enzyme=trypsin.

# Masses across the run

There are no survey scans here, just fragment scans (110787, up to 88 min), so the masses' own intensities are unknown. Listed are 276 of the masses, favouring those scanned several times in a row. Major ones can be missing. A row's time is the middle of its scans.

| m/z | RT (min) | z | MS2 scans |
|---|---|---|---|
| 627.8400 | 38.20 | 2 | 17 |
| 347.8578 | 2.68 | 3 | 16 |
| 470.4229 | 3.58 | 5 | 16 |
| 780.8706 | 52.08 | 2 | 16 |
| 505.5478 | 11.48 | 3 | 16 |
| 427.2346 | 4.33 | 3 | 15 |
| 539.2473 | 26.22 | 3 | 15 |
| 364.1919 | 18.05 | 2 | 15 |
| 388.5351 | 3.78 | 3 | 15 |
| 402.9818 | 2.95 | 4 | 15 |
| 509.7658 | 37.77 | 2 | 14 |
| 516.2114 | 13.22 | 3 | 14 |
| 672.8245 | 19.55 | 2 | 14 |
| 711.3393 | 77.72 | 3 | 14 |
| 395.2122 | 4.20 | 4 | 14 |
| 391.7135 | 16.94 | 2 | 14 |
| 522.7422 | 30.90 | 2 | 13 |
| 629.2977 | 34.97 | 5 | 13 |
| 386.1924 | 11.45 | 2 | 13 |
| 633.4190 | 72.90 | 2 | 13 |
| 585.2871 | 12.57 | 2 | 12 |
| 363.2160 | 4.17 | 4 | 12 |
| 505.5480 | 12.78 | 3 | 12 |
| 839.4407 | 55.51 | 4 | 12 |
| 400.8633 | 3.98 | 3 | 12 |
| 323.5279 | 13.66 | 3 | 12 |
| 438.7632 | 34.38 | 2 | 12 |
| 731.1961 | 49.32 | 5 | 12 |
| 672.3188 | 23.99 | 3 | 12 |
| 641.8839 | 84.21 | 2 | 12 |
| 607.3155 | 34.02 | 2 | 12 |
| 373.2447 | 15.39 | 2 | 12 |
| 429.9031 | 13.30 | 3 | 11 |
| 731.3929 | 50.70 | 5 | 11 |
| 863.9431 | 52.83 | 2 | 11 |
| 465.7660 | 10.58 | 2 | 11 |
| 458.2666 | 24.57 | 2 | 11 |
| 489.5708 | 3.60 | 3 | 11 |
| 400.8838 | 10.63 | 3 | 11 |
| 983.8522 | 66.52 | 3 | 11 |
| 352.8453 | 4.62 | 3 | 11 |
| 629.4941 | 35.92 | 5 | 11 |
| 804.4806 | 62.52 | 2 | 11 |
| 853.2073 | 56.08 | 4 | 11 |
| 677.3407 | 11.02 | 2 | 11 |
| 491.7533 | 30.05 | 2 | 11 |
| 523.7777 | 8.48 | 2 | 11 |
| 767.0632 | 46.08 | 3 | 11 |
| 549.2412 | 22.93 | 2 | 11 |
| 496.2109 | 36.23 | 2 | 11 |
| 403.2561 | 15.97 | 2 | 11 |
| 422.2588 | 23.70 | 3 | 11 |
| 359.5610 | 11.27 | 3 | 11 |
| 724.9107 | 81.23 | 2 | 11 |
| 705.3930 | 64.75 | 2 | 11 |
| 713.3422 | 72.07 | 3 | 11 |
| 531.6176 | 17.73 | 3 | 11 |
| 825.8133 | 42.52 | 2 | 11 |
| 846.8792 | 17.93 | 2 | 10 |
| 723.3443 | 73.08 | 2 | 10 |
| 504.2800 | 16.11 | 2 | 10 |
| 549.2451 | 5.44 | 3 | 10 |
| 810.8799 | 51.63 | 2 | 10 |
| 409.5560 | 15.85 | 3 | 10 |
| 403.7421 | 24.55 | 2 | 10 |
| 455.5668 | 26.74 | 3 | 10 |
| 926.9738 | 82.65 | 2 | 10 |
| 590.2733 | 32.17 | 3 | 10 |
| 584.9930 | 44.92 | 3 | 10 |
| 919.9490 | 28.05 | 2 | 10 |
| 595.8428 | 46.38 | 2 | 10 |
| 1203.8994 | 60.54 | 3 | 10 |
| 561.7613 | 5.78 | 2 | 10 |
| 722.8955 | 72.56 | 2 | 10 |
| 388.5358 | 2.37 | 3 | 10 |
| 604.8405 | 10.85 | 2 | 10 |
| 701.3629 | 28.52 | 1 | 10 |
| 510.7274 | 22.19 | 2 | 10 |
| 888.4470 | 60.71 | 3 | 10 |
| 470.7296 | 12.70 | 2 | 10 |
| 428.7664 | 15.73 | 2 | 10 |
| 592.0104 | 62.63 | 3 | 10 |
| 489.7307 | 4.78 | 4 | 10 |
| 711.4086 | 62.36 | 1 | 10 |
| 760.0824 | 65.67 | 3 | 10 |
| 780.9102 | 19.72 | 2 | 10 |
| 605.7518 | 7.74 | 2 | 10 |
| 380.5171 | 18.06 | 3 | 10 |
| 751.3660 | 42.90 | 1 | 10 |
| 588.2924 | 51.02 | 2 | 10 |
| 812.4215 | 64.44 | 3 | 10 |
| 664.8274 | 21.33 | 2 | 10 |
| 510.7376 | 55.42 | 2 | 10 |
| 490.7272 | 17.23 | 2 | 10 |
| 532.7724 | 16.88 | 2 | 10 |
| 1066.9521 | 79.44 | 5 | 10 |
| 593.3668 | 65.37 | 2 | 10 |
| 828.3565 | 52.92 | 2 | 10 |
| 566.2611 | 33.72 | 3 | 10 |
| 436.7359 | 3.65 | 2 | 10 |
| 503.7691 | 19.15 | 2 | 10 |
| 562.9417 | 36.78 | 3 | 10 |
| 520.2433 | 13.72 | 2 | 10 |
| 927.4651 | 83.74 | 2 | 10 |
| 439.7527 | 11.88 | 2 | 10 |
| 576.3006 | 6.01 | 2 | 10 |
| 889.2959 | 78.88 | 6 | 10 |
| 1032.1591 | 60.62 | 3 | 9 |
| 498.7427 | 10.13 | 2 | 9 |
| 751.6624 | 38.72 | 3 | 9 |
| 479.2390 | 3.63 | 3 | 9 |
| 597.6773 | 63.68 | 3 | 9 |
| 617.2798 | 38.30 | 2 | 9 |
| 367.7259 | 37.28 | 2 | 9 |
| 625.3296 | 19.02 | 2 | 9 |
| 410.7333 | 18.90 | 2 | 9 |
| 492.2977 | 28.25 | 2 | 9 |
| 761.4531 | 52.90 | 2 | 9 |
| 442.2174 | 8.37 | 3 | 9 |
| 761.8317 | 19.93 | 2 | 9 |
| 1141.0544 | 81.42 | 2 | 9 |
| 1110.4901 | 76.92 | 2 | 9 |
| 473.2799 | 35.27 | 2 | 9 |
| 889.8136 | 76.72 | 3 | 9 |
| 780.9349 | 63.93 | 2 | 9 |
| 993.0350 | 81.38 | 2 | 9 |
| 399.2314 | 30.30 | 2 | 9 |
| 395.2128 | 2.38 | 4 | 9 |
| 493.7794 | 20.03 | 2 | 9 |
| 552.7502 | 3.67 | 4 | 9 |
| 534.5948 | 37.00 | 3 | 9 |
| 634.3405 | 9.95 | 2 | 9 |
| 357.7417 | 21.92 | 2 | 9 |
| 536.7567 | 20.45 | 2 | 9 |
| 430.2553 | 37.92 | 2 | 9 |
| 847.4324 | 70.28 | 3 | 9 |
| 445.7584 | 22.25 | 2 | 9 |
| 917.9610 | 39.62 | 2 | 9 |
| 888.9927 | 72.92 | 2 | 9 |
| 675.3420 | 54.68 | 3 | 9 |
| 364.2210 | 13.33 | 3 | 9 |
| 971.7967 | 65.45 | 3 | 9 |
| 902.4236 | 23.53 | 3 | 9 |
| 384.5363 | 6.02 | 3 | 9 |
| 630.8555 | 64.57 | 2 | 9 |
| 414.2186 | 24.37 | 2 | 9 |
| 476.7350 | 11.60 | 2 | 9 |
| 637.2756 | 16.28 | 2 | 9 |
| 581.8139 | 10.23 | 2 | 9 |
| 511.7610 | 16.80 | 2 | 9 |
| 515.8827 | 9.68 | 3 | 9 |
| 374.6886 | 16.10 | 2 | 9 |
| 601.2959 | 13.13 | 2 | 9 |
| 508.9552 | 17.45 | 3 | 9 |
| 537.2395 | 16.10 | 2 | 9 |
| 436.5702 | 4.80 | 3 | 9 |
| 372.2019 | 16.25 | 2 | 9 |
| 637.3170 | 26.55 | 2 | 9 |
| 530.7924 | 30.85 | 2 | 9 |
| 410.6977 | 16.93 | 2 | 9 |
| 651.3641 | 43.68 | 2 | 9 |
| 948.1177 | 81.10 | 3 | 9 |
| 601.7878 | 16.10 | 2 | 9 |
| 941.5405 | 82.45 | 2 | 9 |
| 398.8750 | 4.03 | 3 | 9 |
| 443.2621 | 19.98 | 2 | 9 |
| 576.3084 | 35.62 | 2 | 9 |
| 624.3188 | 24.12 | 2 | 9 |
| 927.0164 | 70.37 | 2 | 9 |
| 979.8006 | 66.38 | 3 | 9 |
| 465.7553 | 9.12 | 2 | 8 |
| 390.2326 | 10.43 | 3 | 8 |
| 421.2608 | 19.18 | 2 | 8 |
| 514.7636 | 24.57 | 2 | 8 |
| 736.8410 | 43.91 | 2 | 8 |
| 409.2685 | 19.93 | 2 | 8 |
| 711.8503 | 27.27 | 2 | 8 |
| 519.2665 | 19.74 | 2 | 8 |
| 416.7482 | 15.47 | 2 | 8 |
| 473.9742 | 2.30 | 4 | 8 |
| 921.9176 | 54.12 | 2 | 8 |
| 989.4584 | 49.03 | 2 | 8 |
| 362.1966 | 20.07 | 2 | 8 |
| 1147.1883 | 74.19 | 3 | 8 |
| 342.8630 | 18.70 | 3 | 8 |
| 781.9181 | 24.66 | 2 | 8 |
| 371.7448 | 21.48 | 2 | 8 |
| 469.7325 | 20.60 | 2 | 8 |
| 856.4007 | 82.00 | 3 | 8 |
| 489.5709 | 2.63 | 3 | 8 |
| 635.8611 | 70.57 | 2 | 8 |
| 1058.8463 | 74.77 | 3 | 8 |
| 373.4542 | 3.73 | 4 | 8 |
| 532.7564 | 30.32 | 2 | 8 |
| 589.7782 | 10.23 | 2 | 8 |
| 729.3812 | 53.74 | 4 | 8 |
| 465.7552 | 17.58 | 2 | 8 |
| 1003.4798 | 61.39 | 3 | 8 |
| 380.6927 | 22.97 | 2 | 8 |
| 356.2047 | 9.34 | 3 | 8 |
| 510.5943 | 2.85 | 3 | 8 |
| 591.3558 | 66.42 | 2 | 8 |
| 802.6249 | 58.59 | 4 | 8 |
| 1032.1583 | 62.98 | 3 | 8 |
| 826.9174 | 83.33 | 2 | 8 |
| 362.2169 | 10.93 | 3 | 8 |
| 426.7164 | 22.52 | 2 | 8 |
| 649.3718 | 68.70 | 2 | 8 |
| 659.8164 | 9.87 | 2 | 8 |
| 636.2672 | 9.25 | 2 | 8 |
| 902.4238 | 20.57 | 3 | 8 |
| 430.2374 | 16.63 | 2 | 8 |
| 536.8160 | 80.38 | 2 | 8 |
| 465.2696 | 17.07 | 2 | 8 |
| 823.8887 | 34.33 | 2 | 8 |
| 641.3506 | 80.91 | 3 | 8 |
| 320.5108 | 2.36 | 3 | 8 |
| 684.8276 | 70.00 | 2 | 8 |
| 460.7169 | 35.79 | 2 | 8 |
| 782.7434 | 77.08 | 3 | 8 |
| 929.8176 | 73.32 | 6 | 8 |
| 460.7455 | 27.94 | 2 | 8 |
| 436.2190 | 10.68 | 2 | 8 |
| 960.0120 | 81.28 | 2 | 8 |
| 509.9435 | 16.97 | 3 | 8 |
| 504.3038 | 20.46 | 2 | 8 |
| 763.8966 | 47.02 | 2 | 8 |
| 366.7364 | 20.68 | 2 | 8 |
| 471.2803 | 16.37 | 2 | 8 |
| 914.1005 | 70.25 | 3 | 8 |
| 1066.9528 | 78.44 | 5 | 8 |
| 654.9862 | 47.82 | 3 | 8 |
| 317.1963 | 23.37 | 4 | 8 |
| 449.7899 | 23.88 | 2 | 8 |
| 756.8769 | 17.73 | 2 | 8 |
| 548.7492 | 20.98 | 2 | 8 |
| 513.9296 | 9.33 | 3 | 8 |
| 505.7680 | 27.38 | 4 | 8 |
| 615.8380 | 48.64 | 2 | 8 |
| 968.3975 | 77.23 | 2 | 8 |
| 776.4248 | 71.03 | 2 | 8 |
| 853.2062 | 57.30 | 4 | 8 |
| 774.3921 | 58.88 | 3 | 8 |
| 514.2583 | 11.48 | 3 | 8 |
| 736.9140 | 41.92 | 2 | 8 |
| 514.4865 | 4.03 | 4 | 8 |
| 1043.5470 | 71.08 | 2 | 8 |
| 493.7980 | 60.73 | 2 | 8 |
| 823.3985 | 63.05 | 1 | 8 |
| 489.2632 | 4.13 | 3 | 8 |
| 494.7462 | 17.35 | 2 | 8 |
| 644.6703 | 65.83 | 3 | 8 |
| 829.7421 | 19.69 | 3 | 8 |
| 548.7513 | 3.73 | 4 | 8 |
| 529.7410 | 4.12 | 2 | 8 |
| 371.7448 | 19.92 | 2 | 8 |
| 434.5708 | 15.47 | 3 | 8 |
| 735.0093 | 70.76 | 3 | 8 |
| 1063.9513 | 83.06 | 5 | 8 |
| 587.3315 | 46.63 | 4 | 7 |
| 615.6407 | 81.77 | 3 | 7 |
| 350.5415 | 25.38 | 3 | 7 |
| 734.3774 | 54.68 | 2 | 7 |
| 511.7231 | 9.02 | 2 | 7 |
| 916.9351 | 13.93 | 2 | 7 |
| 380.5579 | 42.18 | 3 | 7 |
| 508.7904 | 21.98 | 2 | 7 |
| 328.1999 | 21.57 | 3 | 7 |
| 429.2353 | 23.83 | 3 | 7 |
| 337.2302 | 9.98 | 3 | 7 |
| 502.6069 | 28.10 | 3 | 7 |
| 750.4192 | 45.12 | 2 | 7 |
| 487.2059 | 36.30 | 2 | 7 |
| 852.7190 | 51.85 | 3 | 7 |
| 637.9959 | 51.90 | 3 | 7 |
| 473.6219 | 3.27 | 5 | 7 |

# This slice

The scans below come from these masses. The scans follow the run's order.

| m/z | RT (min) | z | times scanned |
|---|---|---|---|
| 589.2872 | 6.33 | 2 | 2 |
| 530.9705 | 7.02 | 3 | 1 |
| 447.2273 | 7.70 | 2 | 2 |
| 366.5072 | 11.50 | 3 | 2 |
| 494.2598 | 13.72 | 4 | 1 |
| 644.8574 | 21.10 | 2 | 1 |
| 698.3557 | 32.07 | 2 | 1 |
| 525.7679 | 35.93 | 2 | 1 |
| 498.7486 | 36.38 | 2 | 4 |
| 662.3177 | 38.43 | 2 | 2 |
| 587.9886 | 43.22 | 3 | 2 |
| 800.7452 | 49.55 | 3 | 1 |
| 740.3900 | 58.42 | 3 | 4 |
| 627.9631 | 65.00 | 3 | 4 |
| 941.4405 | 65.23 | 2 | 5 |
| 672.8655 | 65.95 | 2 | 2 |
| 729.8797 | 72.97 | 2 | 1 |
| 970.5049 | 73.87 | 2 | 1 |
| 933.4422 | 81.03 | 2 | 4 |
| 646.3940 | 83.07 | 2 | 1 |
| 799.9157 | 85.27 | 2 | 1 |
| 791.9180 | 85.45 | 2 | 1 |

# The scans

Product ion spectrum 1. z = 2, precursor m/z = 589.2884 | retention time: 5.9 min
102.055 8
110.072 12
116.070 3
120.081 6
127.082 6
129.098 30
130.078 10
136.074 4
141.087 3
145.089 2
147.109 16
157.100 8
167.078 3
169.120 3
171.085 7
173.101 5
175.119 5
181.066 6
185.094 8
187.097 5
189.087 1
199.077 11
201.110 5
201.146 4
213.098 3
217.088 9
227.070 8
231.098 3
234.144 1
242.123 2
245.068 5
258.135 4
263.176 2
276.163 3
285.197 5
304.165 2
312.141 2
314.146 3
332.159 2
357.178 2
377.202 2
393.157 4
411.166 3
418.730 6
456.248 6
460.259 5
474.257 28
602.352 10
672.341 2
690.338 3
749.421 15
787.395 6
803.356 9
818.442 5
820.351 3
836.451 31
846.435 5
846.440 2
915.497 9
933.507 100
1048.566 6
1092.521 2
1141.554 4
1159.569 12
Explained peaks:
933.507	y8+
836.451	y7+
474.257	y4+
749.421	y6+
602.352	y5+
915.497	y8-H2O+
185.094	int(PS)
102.055	a1+
227.070	b2-H2O+
456.248	y4-H2O+
120.081	imm F
418.730	y7++
460.259	int(PSFK)
818.442	y7-H2O+
231.098	int(TE)
332.159	int(PSF)
377.202	y3+
ID: EDPSFKPTEK - very strong, 99%

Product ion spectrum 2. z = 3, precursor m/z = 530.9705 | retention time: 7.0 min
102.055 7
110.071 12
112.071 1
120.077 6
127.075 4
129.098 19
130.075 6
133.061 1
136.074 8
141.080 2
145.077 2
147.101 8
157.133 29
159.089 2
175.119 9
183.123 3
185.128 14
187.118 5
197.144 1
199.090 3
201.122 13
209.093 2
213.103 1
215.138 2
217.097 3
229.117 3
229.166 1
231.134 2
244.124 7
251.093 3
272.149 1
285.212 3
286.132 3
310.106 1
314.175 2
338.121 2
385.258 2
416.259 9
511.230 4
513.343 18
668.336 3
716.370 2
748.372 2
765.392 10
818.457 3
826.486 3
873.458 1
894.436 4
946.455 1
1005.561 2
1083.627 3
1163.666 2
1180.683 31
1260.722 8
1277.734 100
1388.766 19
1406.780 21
Explained peaks:
1277.734	y11+
1180.683	y10+
157.133	a2+
1406.780	y12+
1388.766	y12-H2O+
513.343	y4+
185.128	b2+
175.119	y1+
1260.722	y11-NH3+
102.055	imm E
668.336	int(PTRPTD)
826.486	y7+
1083.627	y9+
1163.666	y10-NH3+
385.258	y3+
314.175	b3+
ID: AIEPPTRPTDKPLR - very strong, 99%

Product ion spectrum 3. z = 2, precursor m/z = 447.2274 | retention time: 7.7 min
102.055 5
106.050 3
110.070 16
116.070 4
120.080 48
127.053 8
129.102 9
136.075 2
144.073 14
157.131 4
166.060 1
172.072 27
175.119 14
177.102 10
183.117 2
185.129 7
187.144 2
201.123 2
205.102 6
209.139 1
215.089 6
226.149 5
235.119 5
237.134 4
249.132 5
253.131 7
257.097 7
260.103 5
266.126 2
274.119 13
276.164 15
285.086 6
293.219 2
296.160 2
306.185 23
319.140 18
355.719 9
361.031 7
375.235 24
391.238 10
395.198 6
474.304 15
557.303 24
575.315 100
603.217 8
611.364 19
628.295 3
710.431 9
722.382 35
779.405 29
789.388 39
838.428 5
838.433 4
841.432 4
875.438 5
Explained peaks:
575.315	y5+
120.080	imm F
722.382	y6+
779.405	y7+
172.072	b2+
557.303	y5-H2O+
375.235	y3+
319.140	b3+
276.164	y2+
175.119	y1+
102.055	imm E
201.123	int(VT)
ID: NGFEAVTR - very strong, 99%

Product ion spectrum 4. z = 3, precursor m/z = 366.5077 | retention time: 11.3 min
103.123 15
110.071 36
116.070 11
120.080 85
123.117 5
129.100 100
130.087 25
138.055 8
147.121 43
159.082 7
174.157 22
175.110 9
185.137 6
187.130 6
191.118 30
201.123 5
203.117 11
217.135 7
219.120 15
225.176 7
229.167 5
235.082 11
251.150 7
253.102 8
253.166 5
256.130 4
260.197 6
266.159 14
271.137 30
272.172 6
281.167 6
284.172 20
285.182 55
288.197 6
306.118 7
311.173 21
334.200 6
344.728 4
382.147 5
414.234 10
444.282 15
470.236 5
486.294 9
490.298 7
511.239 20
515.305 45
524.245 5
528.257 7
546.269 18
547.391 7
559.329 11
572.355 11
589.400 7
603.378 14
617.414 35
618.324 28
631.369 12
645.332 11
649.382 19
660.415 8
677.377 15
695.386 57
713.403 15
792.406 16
Explained peaks:
120.080	imm F
110.071	imm H
130.087	y1-NH3+
284.172	y2+
546.269	y4+
792.406	y6+
645.332	y5+
528.257	y4-H2O+
ID: SSMFVFDHK - strong, 85%; else something unlisted - very weak, 15%

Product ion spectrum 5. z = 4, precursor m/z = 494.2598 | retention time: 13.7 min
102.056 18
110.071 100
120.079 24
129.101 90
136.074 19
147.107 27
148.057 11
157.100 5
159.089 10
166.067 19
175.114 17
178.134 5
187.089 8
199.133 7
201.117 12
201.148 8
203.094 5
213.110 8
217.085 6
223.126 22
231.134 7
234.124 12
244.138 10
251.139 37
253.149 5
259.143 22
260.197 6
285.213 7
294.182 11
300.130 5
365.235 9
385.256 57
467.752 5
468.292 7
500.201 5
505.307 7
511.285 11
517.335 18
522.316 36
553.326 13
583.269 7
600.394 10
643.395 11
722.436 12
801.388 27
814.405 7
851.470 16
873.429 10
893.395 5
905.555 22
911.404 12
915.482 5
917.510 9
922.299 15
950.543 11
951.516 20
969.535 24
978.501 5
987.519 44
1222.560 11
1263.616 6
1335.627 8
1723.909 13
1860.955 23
Explained peaks:
110.071	imm H
385.256	y3+
987.519	p++
522.316	y4+
1860.955	y16+
136.074	imm Y
102.056	imm E
851.470	y7+
1723.909	y15+
911.404	b8+
722.436	y6+
950.543	y8+
1335.627	b12-H2O+
253.149	y4-NH3++
893.395	b8-H2O+
ID: LHSYEGHSLVETVHPIR - very strong, 99%

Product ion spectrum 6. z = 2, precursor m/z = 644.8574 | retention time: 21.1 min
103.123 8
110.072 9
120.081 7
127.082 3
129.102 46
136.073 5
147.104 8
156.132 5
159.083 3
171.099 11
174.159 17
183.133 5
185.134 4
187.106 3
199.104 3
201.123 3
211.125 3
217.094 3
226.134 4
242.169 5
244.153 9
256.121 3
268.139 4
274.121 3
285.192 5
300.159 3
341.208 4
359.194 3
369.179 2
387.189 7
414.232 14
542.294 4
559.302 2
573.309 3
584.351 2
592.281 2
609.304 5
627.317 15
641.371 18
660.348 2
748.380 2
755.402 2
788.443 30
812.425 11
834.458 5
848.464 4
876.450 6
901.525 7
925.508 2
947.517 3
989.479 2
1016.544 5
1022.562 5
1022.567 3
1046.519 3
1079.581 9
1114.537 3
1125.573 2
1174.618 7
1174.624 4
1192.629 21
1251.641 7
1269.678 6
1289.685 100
Explained peaks:
129.102	y1-H2O+
788.443	y7+
641.371	y6+
387.189	b4+
901.525	y8+
120.081	imm F
1016.544	y9+
1174.624	y11+
359.194	a4+
584.351	y5+
559.302	y10++
369.179	b4-H2O+
ID: IGTDIFGSRPPK isolated at M+1 - very strong, 99%

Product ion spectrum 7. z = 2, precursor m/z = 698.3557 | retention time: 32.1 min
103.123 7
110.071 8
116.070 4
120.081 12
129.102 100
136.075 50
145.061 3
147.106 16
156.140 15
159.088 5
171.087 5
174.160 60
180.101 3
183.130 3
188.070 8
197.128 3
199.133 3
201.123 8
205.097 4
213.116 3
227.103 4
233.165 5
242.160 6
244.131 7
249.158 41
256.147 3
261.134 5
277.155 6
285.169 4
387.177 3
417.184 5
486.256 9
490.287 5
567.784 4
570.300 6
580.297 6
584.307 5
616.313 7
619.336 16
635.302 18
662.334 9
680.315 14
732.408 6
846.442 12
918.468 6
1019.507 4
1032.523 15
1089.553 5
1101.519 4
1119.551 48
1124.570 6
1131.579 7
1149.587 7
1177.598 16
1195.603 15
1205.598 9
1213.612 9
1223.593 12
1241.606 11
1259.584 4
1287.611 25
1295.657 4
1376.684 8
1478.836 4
Explained peaks:
129.102	y1-H2O+
136.075	imm Y
1119.551	y10+
249.158	a2+
619.336	y5+
1032.523	y9+
846.442	y7+
277.155	b2+
732.408	y6+
490.287	y4+
ID: LYSGENLEELTK - very strong, 99%

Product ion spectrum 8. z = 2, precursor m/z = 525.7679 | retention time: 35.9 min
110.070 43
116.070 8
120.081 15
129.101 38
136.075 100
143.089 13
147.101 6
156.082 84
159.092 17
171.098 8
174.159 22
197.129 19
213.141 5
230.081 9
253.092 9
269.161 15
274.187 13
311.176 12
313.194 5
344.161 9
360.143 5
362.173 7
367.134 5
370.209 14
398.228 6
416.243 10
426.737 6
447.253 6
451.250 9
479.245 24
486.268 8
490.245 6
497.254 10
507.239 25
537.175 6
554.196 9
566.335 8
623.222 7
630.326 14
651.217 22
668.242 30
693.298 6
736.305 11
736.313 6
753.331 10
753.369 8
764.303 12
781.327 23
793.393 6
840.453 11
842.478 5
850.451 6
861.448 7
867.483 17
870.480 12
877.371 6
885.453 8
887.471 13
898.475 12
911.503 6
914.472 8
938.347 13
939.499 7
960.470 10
Explained peaks:
120.081	imm F
274.187	y2+
486.268	y4+
861.448	y7+
ID: STDLFPDVR isolated at M+1 - weak, 40%; else something unlisted - weak, 60%

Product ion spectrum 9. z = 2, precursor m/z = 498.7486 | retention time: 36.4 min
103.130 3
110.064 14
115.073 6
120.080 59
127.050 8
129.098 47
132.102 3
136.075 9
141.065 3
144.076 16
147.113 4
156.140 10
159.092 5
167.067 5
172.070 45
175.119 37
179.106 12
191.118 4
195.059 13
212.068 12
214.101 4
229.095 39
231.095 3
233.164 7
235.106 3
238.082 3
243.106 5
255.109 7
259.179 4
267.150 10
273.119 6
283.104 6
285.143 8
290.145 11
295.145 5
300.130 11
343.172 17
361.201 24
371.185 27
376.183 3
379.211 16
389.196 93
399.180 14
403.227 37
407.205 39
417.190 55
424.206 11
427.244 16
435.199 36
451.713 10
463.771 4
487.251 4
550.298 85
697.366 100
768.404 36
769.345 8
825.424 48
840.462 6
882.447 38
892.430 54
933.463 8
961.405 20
Explained peaks:
697.366	y5+
550.298	y4+
120.080	imm F
825.424	y7+
172.070	b2+
229.095	b3+
882.447	y8+
175.119	y1+
403.227	y3+
768.404	y6+
144.076	a2+
212.068	b3-NH3+
300.130	b4+
290.145	y2+
267.150	int(FF-CO)
283.104	b4-NH3+
273.119	y2-NH3+
295.145	int(FF)
ID: NGGAFFLDR - very strong, 99%

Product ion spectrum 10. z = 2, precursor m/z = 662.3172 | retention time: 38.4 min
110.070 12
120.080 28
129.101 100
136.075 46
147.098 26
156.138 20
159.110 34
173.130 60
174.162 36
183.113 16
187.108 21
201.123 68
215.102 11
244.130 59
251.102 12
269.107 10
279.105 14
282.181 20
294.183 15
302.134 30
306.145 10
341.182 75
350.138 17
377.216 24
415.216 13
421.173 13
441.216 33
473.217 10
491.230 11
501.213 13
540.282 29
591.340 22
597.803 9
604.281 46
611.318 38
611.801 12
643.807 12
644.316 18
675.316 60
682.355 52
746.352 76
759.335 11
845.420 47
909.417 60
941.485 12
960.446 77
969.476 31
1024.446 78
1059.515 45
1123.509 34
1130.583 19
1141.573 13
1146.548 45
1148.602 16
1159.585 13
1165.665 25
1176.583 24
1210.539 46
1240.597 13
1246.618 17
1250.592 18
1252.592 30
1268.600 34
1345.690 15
Explained peaks:
129.101	y1-H2O+
1024.446	y8+
960.446	y8-CH4SO+
746.352	y6+
201.123	b2+
909.417	y7+
675.316	y5+
173.130	a2+
682.355	y6-CH4SO+
845.420	y7-CH4SO+
604.281	y4+
1210.539	y10+
136.075	imm Y
1146.548	y10-CH4SO+
1059.515	y9-CH4SO+
611.318	y5-CH4SO+
1123.509	y9+
441.216	y3+
302.134	int(SVD)
540.282	y4-CH4SO+
120.080	imm F
377.216	y3-CH4SO+
282.181	b3-H2O+
183.113	b2-H2O+
294.183	y2+
421.173	int(DYAA)
415.216	b4+
306.145	int(YAA)
ID: ISVDYAAYM(+15.99)FK - very strong, 99%

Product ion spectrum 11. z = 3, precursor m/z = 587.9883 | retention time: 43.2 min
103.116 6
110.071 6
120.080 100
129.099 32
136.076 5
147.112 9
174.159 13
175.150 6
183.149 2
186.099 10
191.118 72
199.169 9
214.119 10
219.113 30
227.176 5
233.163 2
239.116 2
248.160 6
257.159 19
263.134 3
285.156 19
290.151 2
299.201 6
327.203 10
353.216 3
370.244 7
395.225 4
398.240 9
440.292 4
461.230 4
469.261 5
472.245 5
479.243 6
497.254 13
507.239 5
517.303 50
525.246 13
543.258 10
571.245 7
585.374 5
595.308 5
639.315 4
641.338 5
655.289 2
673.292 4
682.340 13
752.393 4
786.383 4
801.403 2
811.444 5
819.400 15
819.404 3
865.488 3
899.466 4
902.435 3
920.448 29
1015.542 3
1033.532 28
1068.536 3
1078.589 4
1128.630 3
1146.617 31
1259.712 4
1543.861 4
Explained peaks:
120.080	imm F
191.118	a2+
1146.617	y10+
219.113	b2+
920.448	y8+
1033.532	y9+
285.156	int(AGGV)
819.400	y7+
682.340	y6+
214.119	int(GGV)
327.203	int(GGVI)
147.112	y1+
248.160	y2+
110.071	imm H
227.176	int(II)
595.308	y5+
1543.861	y15+
395.225	y3+
902.435	y8-H2O+
239.116	int(TH)
290.151	b3+
ID: AFAGGVIIITHSAEFTK - very strong, 99%

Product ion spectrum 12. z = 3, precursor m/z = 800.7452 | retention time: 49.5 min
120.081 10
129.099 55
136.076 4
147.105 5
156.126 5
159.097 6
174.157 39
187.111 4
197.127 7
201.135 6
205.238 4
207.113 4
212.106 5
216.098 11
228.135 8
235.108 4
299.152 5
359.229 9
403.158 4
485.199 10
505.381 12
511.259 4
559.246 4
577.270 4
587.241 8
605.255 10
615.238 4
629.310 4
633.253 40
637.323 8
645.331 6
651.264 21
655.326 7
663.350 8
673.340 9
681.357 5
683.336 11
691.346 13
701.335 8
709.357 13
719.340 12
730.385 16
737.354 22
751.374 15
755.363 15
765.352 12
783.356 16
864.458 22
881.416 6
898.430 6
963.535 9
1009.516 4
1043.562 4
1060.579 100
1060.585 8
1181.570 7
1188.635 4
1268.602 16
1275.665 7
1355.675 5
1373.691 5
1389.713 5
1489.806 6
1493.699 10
Explained peaks:
1060.579	y9+
864.458	y7+
751.374	y6+
216.098	b2+
485.199	int(PNSAD)
963.535	y8+
637.323	y5+
1275.665	y11+
898.430	b9+
1389.713	y12+
1188.635	y10+
136.076	imm Y
1043.562	y9-NH3+
ID: TNPNSADVVLNSQPVLNYDALR - strong, 90%

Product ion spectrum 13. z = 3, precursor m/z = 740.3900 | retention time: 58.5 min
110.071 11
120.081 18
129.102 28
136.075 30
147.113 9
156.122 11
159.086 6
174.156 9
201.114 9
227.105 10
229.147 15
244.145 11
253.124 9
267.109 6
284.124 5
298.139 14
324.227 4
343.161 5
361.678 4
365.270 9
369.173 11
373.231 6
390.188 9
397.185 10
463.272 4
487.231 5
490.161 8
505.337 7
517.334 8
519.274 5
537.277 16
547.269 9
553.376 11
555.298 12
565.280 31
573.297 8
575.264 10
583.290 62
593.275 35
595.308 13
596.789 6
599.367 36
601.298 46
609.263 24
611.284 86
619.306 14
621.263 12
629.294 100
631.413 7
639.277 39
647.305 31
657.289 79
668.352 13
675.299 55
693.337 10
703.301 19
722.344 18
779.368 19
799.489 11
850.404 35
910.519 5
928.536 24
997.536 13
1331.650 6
Explained peaks:
850.404	b9+
129.102	y1-H2O+
609.263	b6+
928.536	y8+
779.368	b8+
722.344	b7+
799.489	y7+
110.071	imm H
390.188	b8++
147.113	y1+
267.109	b2+
596.789	b12++
910.519	y8-H2O+
361.678	b7++
ID: HEAAEALGALNDVESLPILEK - very strong, 99%

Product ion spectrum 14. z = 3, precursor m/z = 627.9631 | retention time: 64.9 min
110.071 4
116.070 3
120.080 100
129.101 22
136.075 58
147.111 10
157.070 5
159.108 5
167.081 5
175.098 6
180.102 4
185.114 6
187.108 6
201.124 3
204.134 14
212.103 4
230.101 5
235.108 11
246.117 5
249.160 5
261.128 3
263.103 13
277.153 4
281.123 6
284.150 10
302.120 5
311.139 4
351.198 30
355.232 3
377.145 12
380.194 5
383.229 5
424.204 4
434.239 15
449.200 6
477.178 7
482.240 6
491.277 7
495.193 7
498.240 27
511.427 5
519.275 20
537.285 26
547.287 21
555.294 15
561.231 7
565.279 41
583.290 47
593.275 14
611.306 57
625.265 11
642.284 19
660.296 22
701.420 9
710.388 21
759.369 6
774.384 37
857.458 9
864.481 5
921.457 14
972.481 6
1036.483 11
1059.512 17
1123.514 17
Explained peaks:
120.080	imm F
136.075	imm Y
774.384	y6+
498.240	y4+
129.101	y1-H2O+
660.296	b6+
710.388	y6-CH4SO+
642.284	b6-H2O+
1059.512	y9-CH4SO+
1123.514	y9+
434.239	y4-CH4SO+
204.134	y2+
921.457	y7+
263.103	b2+
377.145	b3+
1036.483	y8+
235.108	a2+
147.111	y1+
857.458	y7-CH4SO+
561.231	b5+
972.481	y8-CH4SO+
449.200	int(VSDF)
187.108	y2-NH3+
759.369	b7+
383.229	int(PSVV)
249.160	int(YL-CO)
277.153	int(YL)
212.103	int(NP)
311.139	int(FY)
261.128	int(LM(+15.99))
ID: FDNPSVVSDFYLM(+15.99)FGK - very strong, 99%

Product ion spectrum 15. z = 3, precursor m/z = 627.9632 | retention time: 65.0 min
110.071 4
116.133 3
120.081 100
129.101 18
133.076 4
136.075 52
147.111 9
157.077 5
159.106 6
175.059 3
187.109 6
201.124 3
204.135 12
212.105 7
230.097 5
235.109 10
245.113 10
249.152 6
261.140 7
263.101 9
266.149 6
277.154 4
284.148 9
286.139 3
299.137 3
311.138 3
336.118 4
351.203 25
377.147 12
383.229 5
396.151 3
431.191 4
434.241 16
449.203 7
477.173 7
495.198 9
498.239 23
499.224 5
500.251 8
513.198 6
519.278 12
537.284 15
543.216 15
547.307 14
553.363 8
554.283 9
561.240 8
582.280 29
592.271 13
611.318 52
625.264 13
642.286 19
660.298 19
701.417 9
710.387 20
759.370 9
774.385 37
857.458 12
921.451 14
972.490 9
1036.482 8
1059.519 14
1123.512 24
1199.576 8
The same precursor as scan 14 and at about the same time. Recurring here: scan 14's b7+, y1+, y2+, y4+, y6+, y7+, y8+ and y9+.
Explained peaks:
120.081	imm F
611.318	y5+
136.075	imm Y
774.385	y6+
351.203	y3+
1123.512	y9+
498.239	y4+
710.387	y6-CH4SO+
660.298	b6+
642.286	b6-H2O+
129.101	y1-H2O+
434.241	y4-CH4SO+
543.216	b5-H2O+
1059.519	y9-CH4SO+
921.451	y7+
204.135	y2+
377.147	b3+
857.458	y7-CH4SO+
235.109	a2+
263.101	b2+
147.111	y1+
759.370	b7+
561.240	b5+
1036.482	y8+
449.203	int(VSDF)
212.105	int(NP)
187.109	y2-NH3+
513.198	int(SDFY)
383.229	int(PSVV)
277.154	int(YL)
299.137	int(NPS)
311.138	int(FY)
ID: FDNPSVVSDFYLM(+15.99)FGK - very strong, 99%

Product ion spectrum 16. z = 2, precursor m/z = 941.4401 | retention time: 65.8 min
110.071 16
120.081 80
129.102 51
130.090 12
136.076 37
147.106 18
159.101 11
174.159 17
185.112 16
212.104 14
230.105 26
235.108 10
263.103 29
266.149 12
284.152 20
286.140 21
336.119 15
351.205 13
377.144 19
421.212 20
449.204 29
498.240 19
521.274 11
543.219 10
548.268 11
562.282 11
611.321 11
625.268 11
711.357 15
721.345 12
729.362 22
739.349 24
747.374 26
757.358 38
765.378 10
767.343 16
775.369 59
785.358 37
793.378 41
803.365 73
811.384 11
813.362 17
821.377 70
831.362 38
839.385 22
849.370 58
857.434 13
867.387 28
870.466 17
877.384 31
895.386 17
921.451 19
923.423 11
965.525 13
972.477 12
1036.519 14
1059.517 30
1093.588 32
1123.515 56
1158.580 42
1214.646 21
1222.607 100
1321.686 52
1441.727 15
Same neutral mass as scan 14, in a different charge state. Shared peaks include scan 14's b2+, b3+, y4+, y7+ and y9+.
Explained peaks:
120.081	imm F
1123.515	y9+
129.102	y1-H2O+
1158.580	y10-CH4SO+
757.358	y6-NH3+
136.076	imm Y
1059.517	y9-CH4SO+
449.204	int(VSDF)
263.103	b2+
498.240	y4+
377.144	b3+
921.451	y7+
351.205	y3+
611.321	y5+
543.219	b5-H2O+
235.108	a2+
ID: FDNPSVVSDFYLM(+15.99)FGK - strong, 90%

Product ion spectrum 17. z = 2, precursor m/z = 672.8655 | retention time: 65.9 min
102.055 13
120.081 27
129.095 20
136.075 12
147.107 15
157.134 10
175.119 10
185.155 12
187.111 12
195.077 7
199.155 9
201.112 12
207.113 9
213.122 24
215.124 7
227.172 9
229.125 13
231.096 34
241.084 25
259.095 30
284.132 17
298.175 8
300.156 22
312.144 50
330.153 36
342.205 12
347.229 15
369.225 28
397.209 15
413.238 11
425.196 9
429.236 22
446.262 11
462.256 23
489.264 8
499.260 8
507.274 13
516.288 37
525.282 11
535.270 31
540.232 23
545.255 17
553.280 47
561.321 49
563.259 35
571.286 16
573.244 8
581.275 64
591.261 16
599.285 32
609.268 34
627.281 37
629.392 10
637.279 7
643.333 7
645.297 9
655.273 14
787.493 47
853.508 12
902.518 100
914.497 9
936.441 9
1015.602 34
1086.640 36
Explained peaks:
902.518	y8+
561.321	y5+
787.493	y7+
1086.640	y10+
231.096	a2+
1015.602	y9+
259.095	b2+
241.084	b2-H2O+
462.256	y4+
540.232	b5-H2O+
300.156	int(ALD)
347.229	y3+
102.055	a1+
342.205	int(LDL)
413.238	int(ALDL)
ID: EEALDLIVDSIK - very strong, 99%

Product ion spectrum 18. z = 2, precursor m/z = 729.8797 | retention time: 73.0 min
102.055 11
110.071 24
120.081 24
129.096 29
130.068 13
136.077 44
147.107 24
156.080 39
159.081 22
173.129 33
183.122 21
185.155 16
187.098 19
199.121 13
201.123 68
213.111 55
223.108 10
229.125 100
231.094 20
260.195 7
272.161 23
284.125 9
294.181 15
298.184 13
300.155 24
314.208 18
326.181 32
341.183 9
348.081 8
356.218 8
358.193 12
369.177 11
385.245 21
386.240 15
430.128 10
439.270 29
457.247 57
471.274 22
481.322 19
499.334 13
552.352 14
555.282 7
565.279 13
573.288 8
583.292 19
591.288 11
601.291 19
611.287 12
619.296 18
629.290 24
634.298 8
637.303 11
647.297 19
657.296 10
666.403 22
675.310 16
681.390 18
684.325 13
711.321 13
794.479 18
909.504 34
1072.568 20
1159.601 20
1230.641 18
Explained peaks:
201.123	a2+
136.077	imm Y
156.080	y1+
909.504	y8+
326.181	y3+
439.270	y4+
110.071	imm H
300.155	b3+
272.161	a3+
1072.568	y9+
1159.601	y10+
794.479	y7+
1230.641	y11+
681.390	y6+
552.352	y5+
369.177	b4-H2O+
102.055	imm E
356.218	int(LEL)
ID: LDASYDLELLLGH - very strong, 99%

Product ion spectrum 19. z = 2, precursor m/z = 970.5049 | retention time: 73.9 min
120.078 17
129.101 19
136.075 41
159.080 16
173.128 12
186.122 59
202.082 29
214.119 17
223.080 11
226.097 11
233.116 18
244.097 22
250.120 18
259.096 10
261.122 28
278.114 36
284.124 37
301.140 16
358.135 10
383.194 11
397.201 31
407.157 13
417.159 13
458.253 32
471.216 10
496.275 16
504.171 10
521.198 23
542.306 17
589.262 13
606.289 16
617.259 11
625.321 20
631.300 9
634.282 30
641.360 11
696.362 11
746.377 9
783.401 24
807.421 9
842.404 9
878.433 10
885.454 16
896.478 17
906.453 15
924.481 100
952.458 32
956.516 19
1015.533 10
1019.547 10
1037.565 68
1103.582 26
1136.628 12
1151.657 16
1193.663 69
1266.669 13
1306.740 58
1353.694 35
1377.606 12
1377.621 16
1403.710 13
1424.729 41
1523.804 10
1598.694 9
Explained peaks:
924.481	y8+
1193.663	y11+
1037.565	y9+
1306.740	y12+
136.075	imm Y
284.124	int(PGE)
278.114	b2+
634.282	b5+
521.198	b4+
129.101	y1-H2O+
250.120	a2+
542.306	y4+
120.078	imm F
606.289	a5+
885.454	b8-H2O+
407.157	b3+
1136.628	y10+
617.259	b5-NH3+
383.194	int(PGEV)
641.360	y5+
471.216	int(NENI)
504.171	b4-NH3+
1019.547	y9-H2O+
358.135	int(NEN)
ID: YNENIIGVLPGEVFTFK - strong, 90%

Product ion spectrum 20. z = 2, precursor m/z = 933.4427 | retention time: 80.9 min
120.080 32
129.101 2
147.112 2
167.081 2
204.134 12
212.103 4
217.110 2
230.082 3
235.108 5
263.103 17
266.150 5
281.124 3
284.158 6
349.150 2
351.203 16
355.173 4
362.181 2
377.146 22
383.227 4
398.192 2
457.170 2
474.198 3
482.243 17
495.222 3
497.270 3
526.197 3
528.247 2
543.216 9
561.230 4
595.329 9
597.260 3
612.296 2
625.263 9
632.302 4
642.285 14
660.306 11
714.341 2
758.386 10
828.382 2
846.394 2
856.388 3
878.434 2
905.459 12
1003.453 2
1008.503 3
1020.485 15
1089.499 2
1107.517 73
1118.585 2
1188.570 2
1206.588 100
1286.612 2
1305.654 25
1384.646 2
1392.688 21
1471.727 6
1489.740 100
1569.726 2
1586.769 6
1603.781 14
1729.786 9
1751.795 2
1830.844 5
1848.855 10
Relative to scan 16, the neutral mass is about 15.99 Da lighter. Recurring here: scan 16's b2+, b3+ and y3+. Moved by the same mass: scan 16's y4+ to 482.243, y5+ to 595.329, y7+ to 905.459, y9+ to 1107.517.
Explained peaks:
1489.740	y13+
1206.588	y10+
1107.517	y9+
120.080	imm F
1305.654	y11+
377.146	b3+
1392.688	y12+
482.243	y4+
263.103	b2+
351.203	y3+
1020.485	y8+
1603.781	y14+
642.285	b6-H2O+
204.134	y2+
905.459	y7+
758.386	y6+
543.216	b5-H2O+
595.329	y5+
1586.769	y14-NH3+
1471.727	y13-H2O+
235.108	a2+
383.227	int(PSVV)
561.230	b5+
212.103	int(NP)
474.198	b4+
147.112	y1+
1003.453	y8-NH3+
457.170	b4-NH3+
129.101	y1-H2O+
349.150	a3+
846.394	b8+
1188.570	y10-H2O+
1384.646	b12+
1089.499	y9-H2O+
828.382	b8-H2O+
ID: FDNPSVVSDFYLMFGK - very strong, 99%

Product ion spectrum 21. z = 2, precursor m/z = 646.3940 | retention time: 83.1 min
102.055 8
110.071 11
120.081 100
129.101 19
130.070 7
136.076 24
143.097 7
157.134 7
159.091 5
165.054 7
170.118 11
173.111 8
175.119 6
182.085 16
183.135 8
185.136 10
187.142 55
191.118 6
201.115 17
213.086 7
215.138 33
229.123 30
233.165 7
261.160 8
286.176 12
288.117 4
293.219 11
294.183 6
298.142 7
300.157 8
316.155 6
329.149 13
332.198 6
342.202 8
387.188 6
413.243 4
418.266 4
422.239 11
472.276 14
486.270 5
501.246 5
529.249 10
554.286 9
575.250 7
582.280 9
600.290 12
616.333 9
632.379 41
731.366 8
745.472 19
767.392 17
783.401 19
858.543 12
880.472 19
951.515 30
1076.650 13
Explained peaks:
120.081	imm F
187.142	a2+
632.379	y5+
215.138	b2+
129.101	y1-H2O+
1076.650	y9+
858.543	y7+
286.176	b3+
422.239	y3+
332.198	int(LAF)
486.270	int(PIFQ)
ID: TLAFLLPIFQK isolated at M+1 - very strong, 99%

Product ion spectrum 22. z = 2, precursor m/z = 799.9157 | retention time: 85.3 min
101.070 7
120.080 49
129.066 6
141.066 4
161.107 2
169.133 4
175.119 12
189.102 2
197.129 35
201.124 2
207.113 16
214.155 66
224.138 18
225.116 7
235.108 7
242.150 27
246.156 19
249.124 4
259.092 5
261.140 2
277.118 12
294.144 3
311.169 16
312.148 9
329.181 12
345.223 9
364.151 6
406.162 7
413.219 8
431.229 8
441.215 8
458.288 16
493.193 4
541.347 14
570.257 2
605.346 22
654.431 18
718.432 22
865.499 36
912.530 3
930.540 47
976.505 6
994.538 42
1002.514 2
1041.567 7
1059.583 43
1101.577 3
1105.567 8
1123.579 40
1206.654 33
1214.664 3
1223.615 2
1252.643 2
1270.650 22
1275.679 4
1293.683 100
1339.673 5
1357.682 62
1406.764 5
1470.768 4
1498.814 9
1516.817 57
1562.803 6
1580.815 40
Explained peaks:
1293.683	y11-CH4SO+
214.155	a2+
1357.682	y11+
120.080	imm F
930.540	y8-CH4SO+
1059.583	y9-CH4SO+
994.538	y8+
1123.579	y9+
865.499	y7+
1206.654	y10-CH4SO+
242.150	b2+
718.432	y6+
605.346	y5+
1270.650	y10+
246.156	y2+
654.431	y6-CH4SO+
224.138	b2-H2O+
311.169	b3-H2O+
207.113	int(SF-CO)
541.347	y5-CH4SO+
175.119	y1+
329.181	b3+
277.118	int(FE)
345.223	y3+
1105.567	y9-H2O+
431.229	int(M(+15.99)LVA)
101.070	a1+
235.108	int(SF)
406.162	int(FEE)
364.151	int(SFE)
259.092	int(EE)
1339.673	y11-H2O+
1406.764	y12-CH4SO+
249.124	int(FE-CO)
493.193	int(SFEE)
1470.768	y12+
1252.643	y10-H2O+
201.124	int(LS)
ID: QLSFEEFIM(+15.99)LVAR - very strong, 99%

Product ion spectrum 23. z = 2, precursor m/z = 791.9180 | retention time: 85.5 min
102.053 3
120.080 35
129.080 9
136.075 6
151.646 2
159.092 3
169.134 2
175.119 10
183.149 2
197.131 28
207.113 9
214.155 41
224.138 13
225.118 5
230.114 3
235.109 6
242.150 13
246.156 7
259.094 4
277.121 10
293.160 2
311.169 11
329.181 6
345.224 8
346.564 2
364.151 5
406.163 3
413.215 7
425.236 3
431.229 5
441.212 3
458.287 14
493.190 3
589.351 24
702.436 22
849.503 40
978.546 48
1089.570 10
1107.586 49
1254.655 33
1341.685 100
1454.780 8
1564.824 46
Against scan 22, this peptide measures about 16.00 Da lighter. The peaks in common include scan 22's b2+, b3+, y1+, y2+ and y3+. Shifted by that mass: scan 22's y5+ to 589.351, y6+ to 702.436, y7+ to 849.503, y8+ to 978.546, y9+ to 1107.586.
Explained peaks:
1341.685	y11+
1107.586	y9+
978.546	y8+
214.155	a2+
849.503	y7+
120.080	imm F
1254.655	y10+
589.351	y5+
702.436	y6+
242.150	b2+
224.138	b2-H2O+
311.169	b3-H2O+
277.121	int(FE)
175.119	y1+
1089.570	y9-H2O+
207.113	int(SF-CO)
345.224	y3+
1454.780	y12+
246.156	y2+
329.181	b3+
235.109	int(SF)
364.151	int(SFE)
259.094	int(EE)
406.163	int(FEE)
493.190	int(SFEE)
ID: QLSFEEFIMLVAR - very strong, 99%

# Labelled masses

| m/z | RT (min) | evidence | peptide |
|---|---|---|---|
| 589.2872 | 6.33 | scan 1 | EDPSFKPTEK |
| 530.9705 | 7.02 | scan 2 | AIEPPTRPTDKPLR |
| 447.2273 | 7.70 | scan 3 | NGFEAVTR |
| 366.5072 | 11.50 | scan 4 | SSMFVFDHK |
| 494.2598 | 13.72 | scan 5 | LHSYEGHSLVETVHPIR |
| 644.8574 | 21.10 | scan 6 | IGTDIFGSRPPK isolated at M+1 |
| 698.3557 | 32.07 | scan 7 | LYSGENLEELTK |
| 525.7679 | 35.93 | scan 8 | STDLFPDVR isolated at M+1 (only a guess) |
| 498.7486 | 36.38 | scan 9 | NGGAFFLDR |
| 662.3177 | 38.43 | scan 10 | ISVDYAAYM(+15.99)FK |
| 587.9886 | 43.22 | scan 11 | AFAGGVIIITHSAEFTK |
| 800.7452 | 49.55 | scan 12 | TNPNSADVVLNSQPVLNYDALR |
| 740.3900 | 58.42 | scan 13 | HEAAEALGALNDVESLPILEK |
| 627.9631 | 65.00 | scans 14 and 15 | FDNPSVVSDFYLM(+15.99)FGK |
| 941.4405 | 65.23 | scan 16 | FDNPSVVSDFYLM(+15.99)FGK |
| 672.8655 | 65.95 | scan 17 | EEALDLIVDSIK |
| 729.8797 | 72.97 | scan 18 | LDASYDLELLLGH |
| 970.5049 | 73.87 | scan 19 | YNENIIGVLPGEVFTFK |
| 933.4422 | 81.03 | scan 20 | FDNPSVVSDFYLMFGK |
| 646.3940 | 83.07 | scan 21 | TLAFLLPIFQK isolated at M+1 |
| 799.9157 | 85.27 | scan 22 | QLSFEEFIM(+15.99)LVAR |
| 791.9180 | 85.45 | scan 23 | QLSFEEFIMLVAR |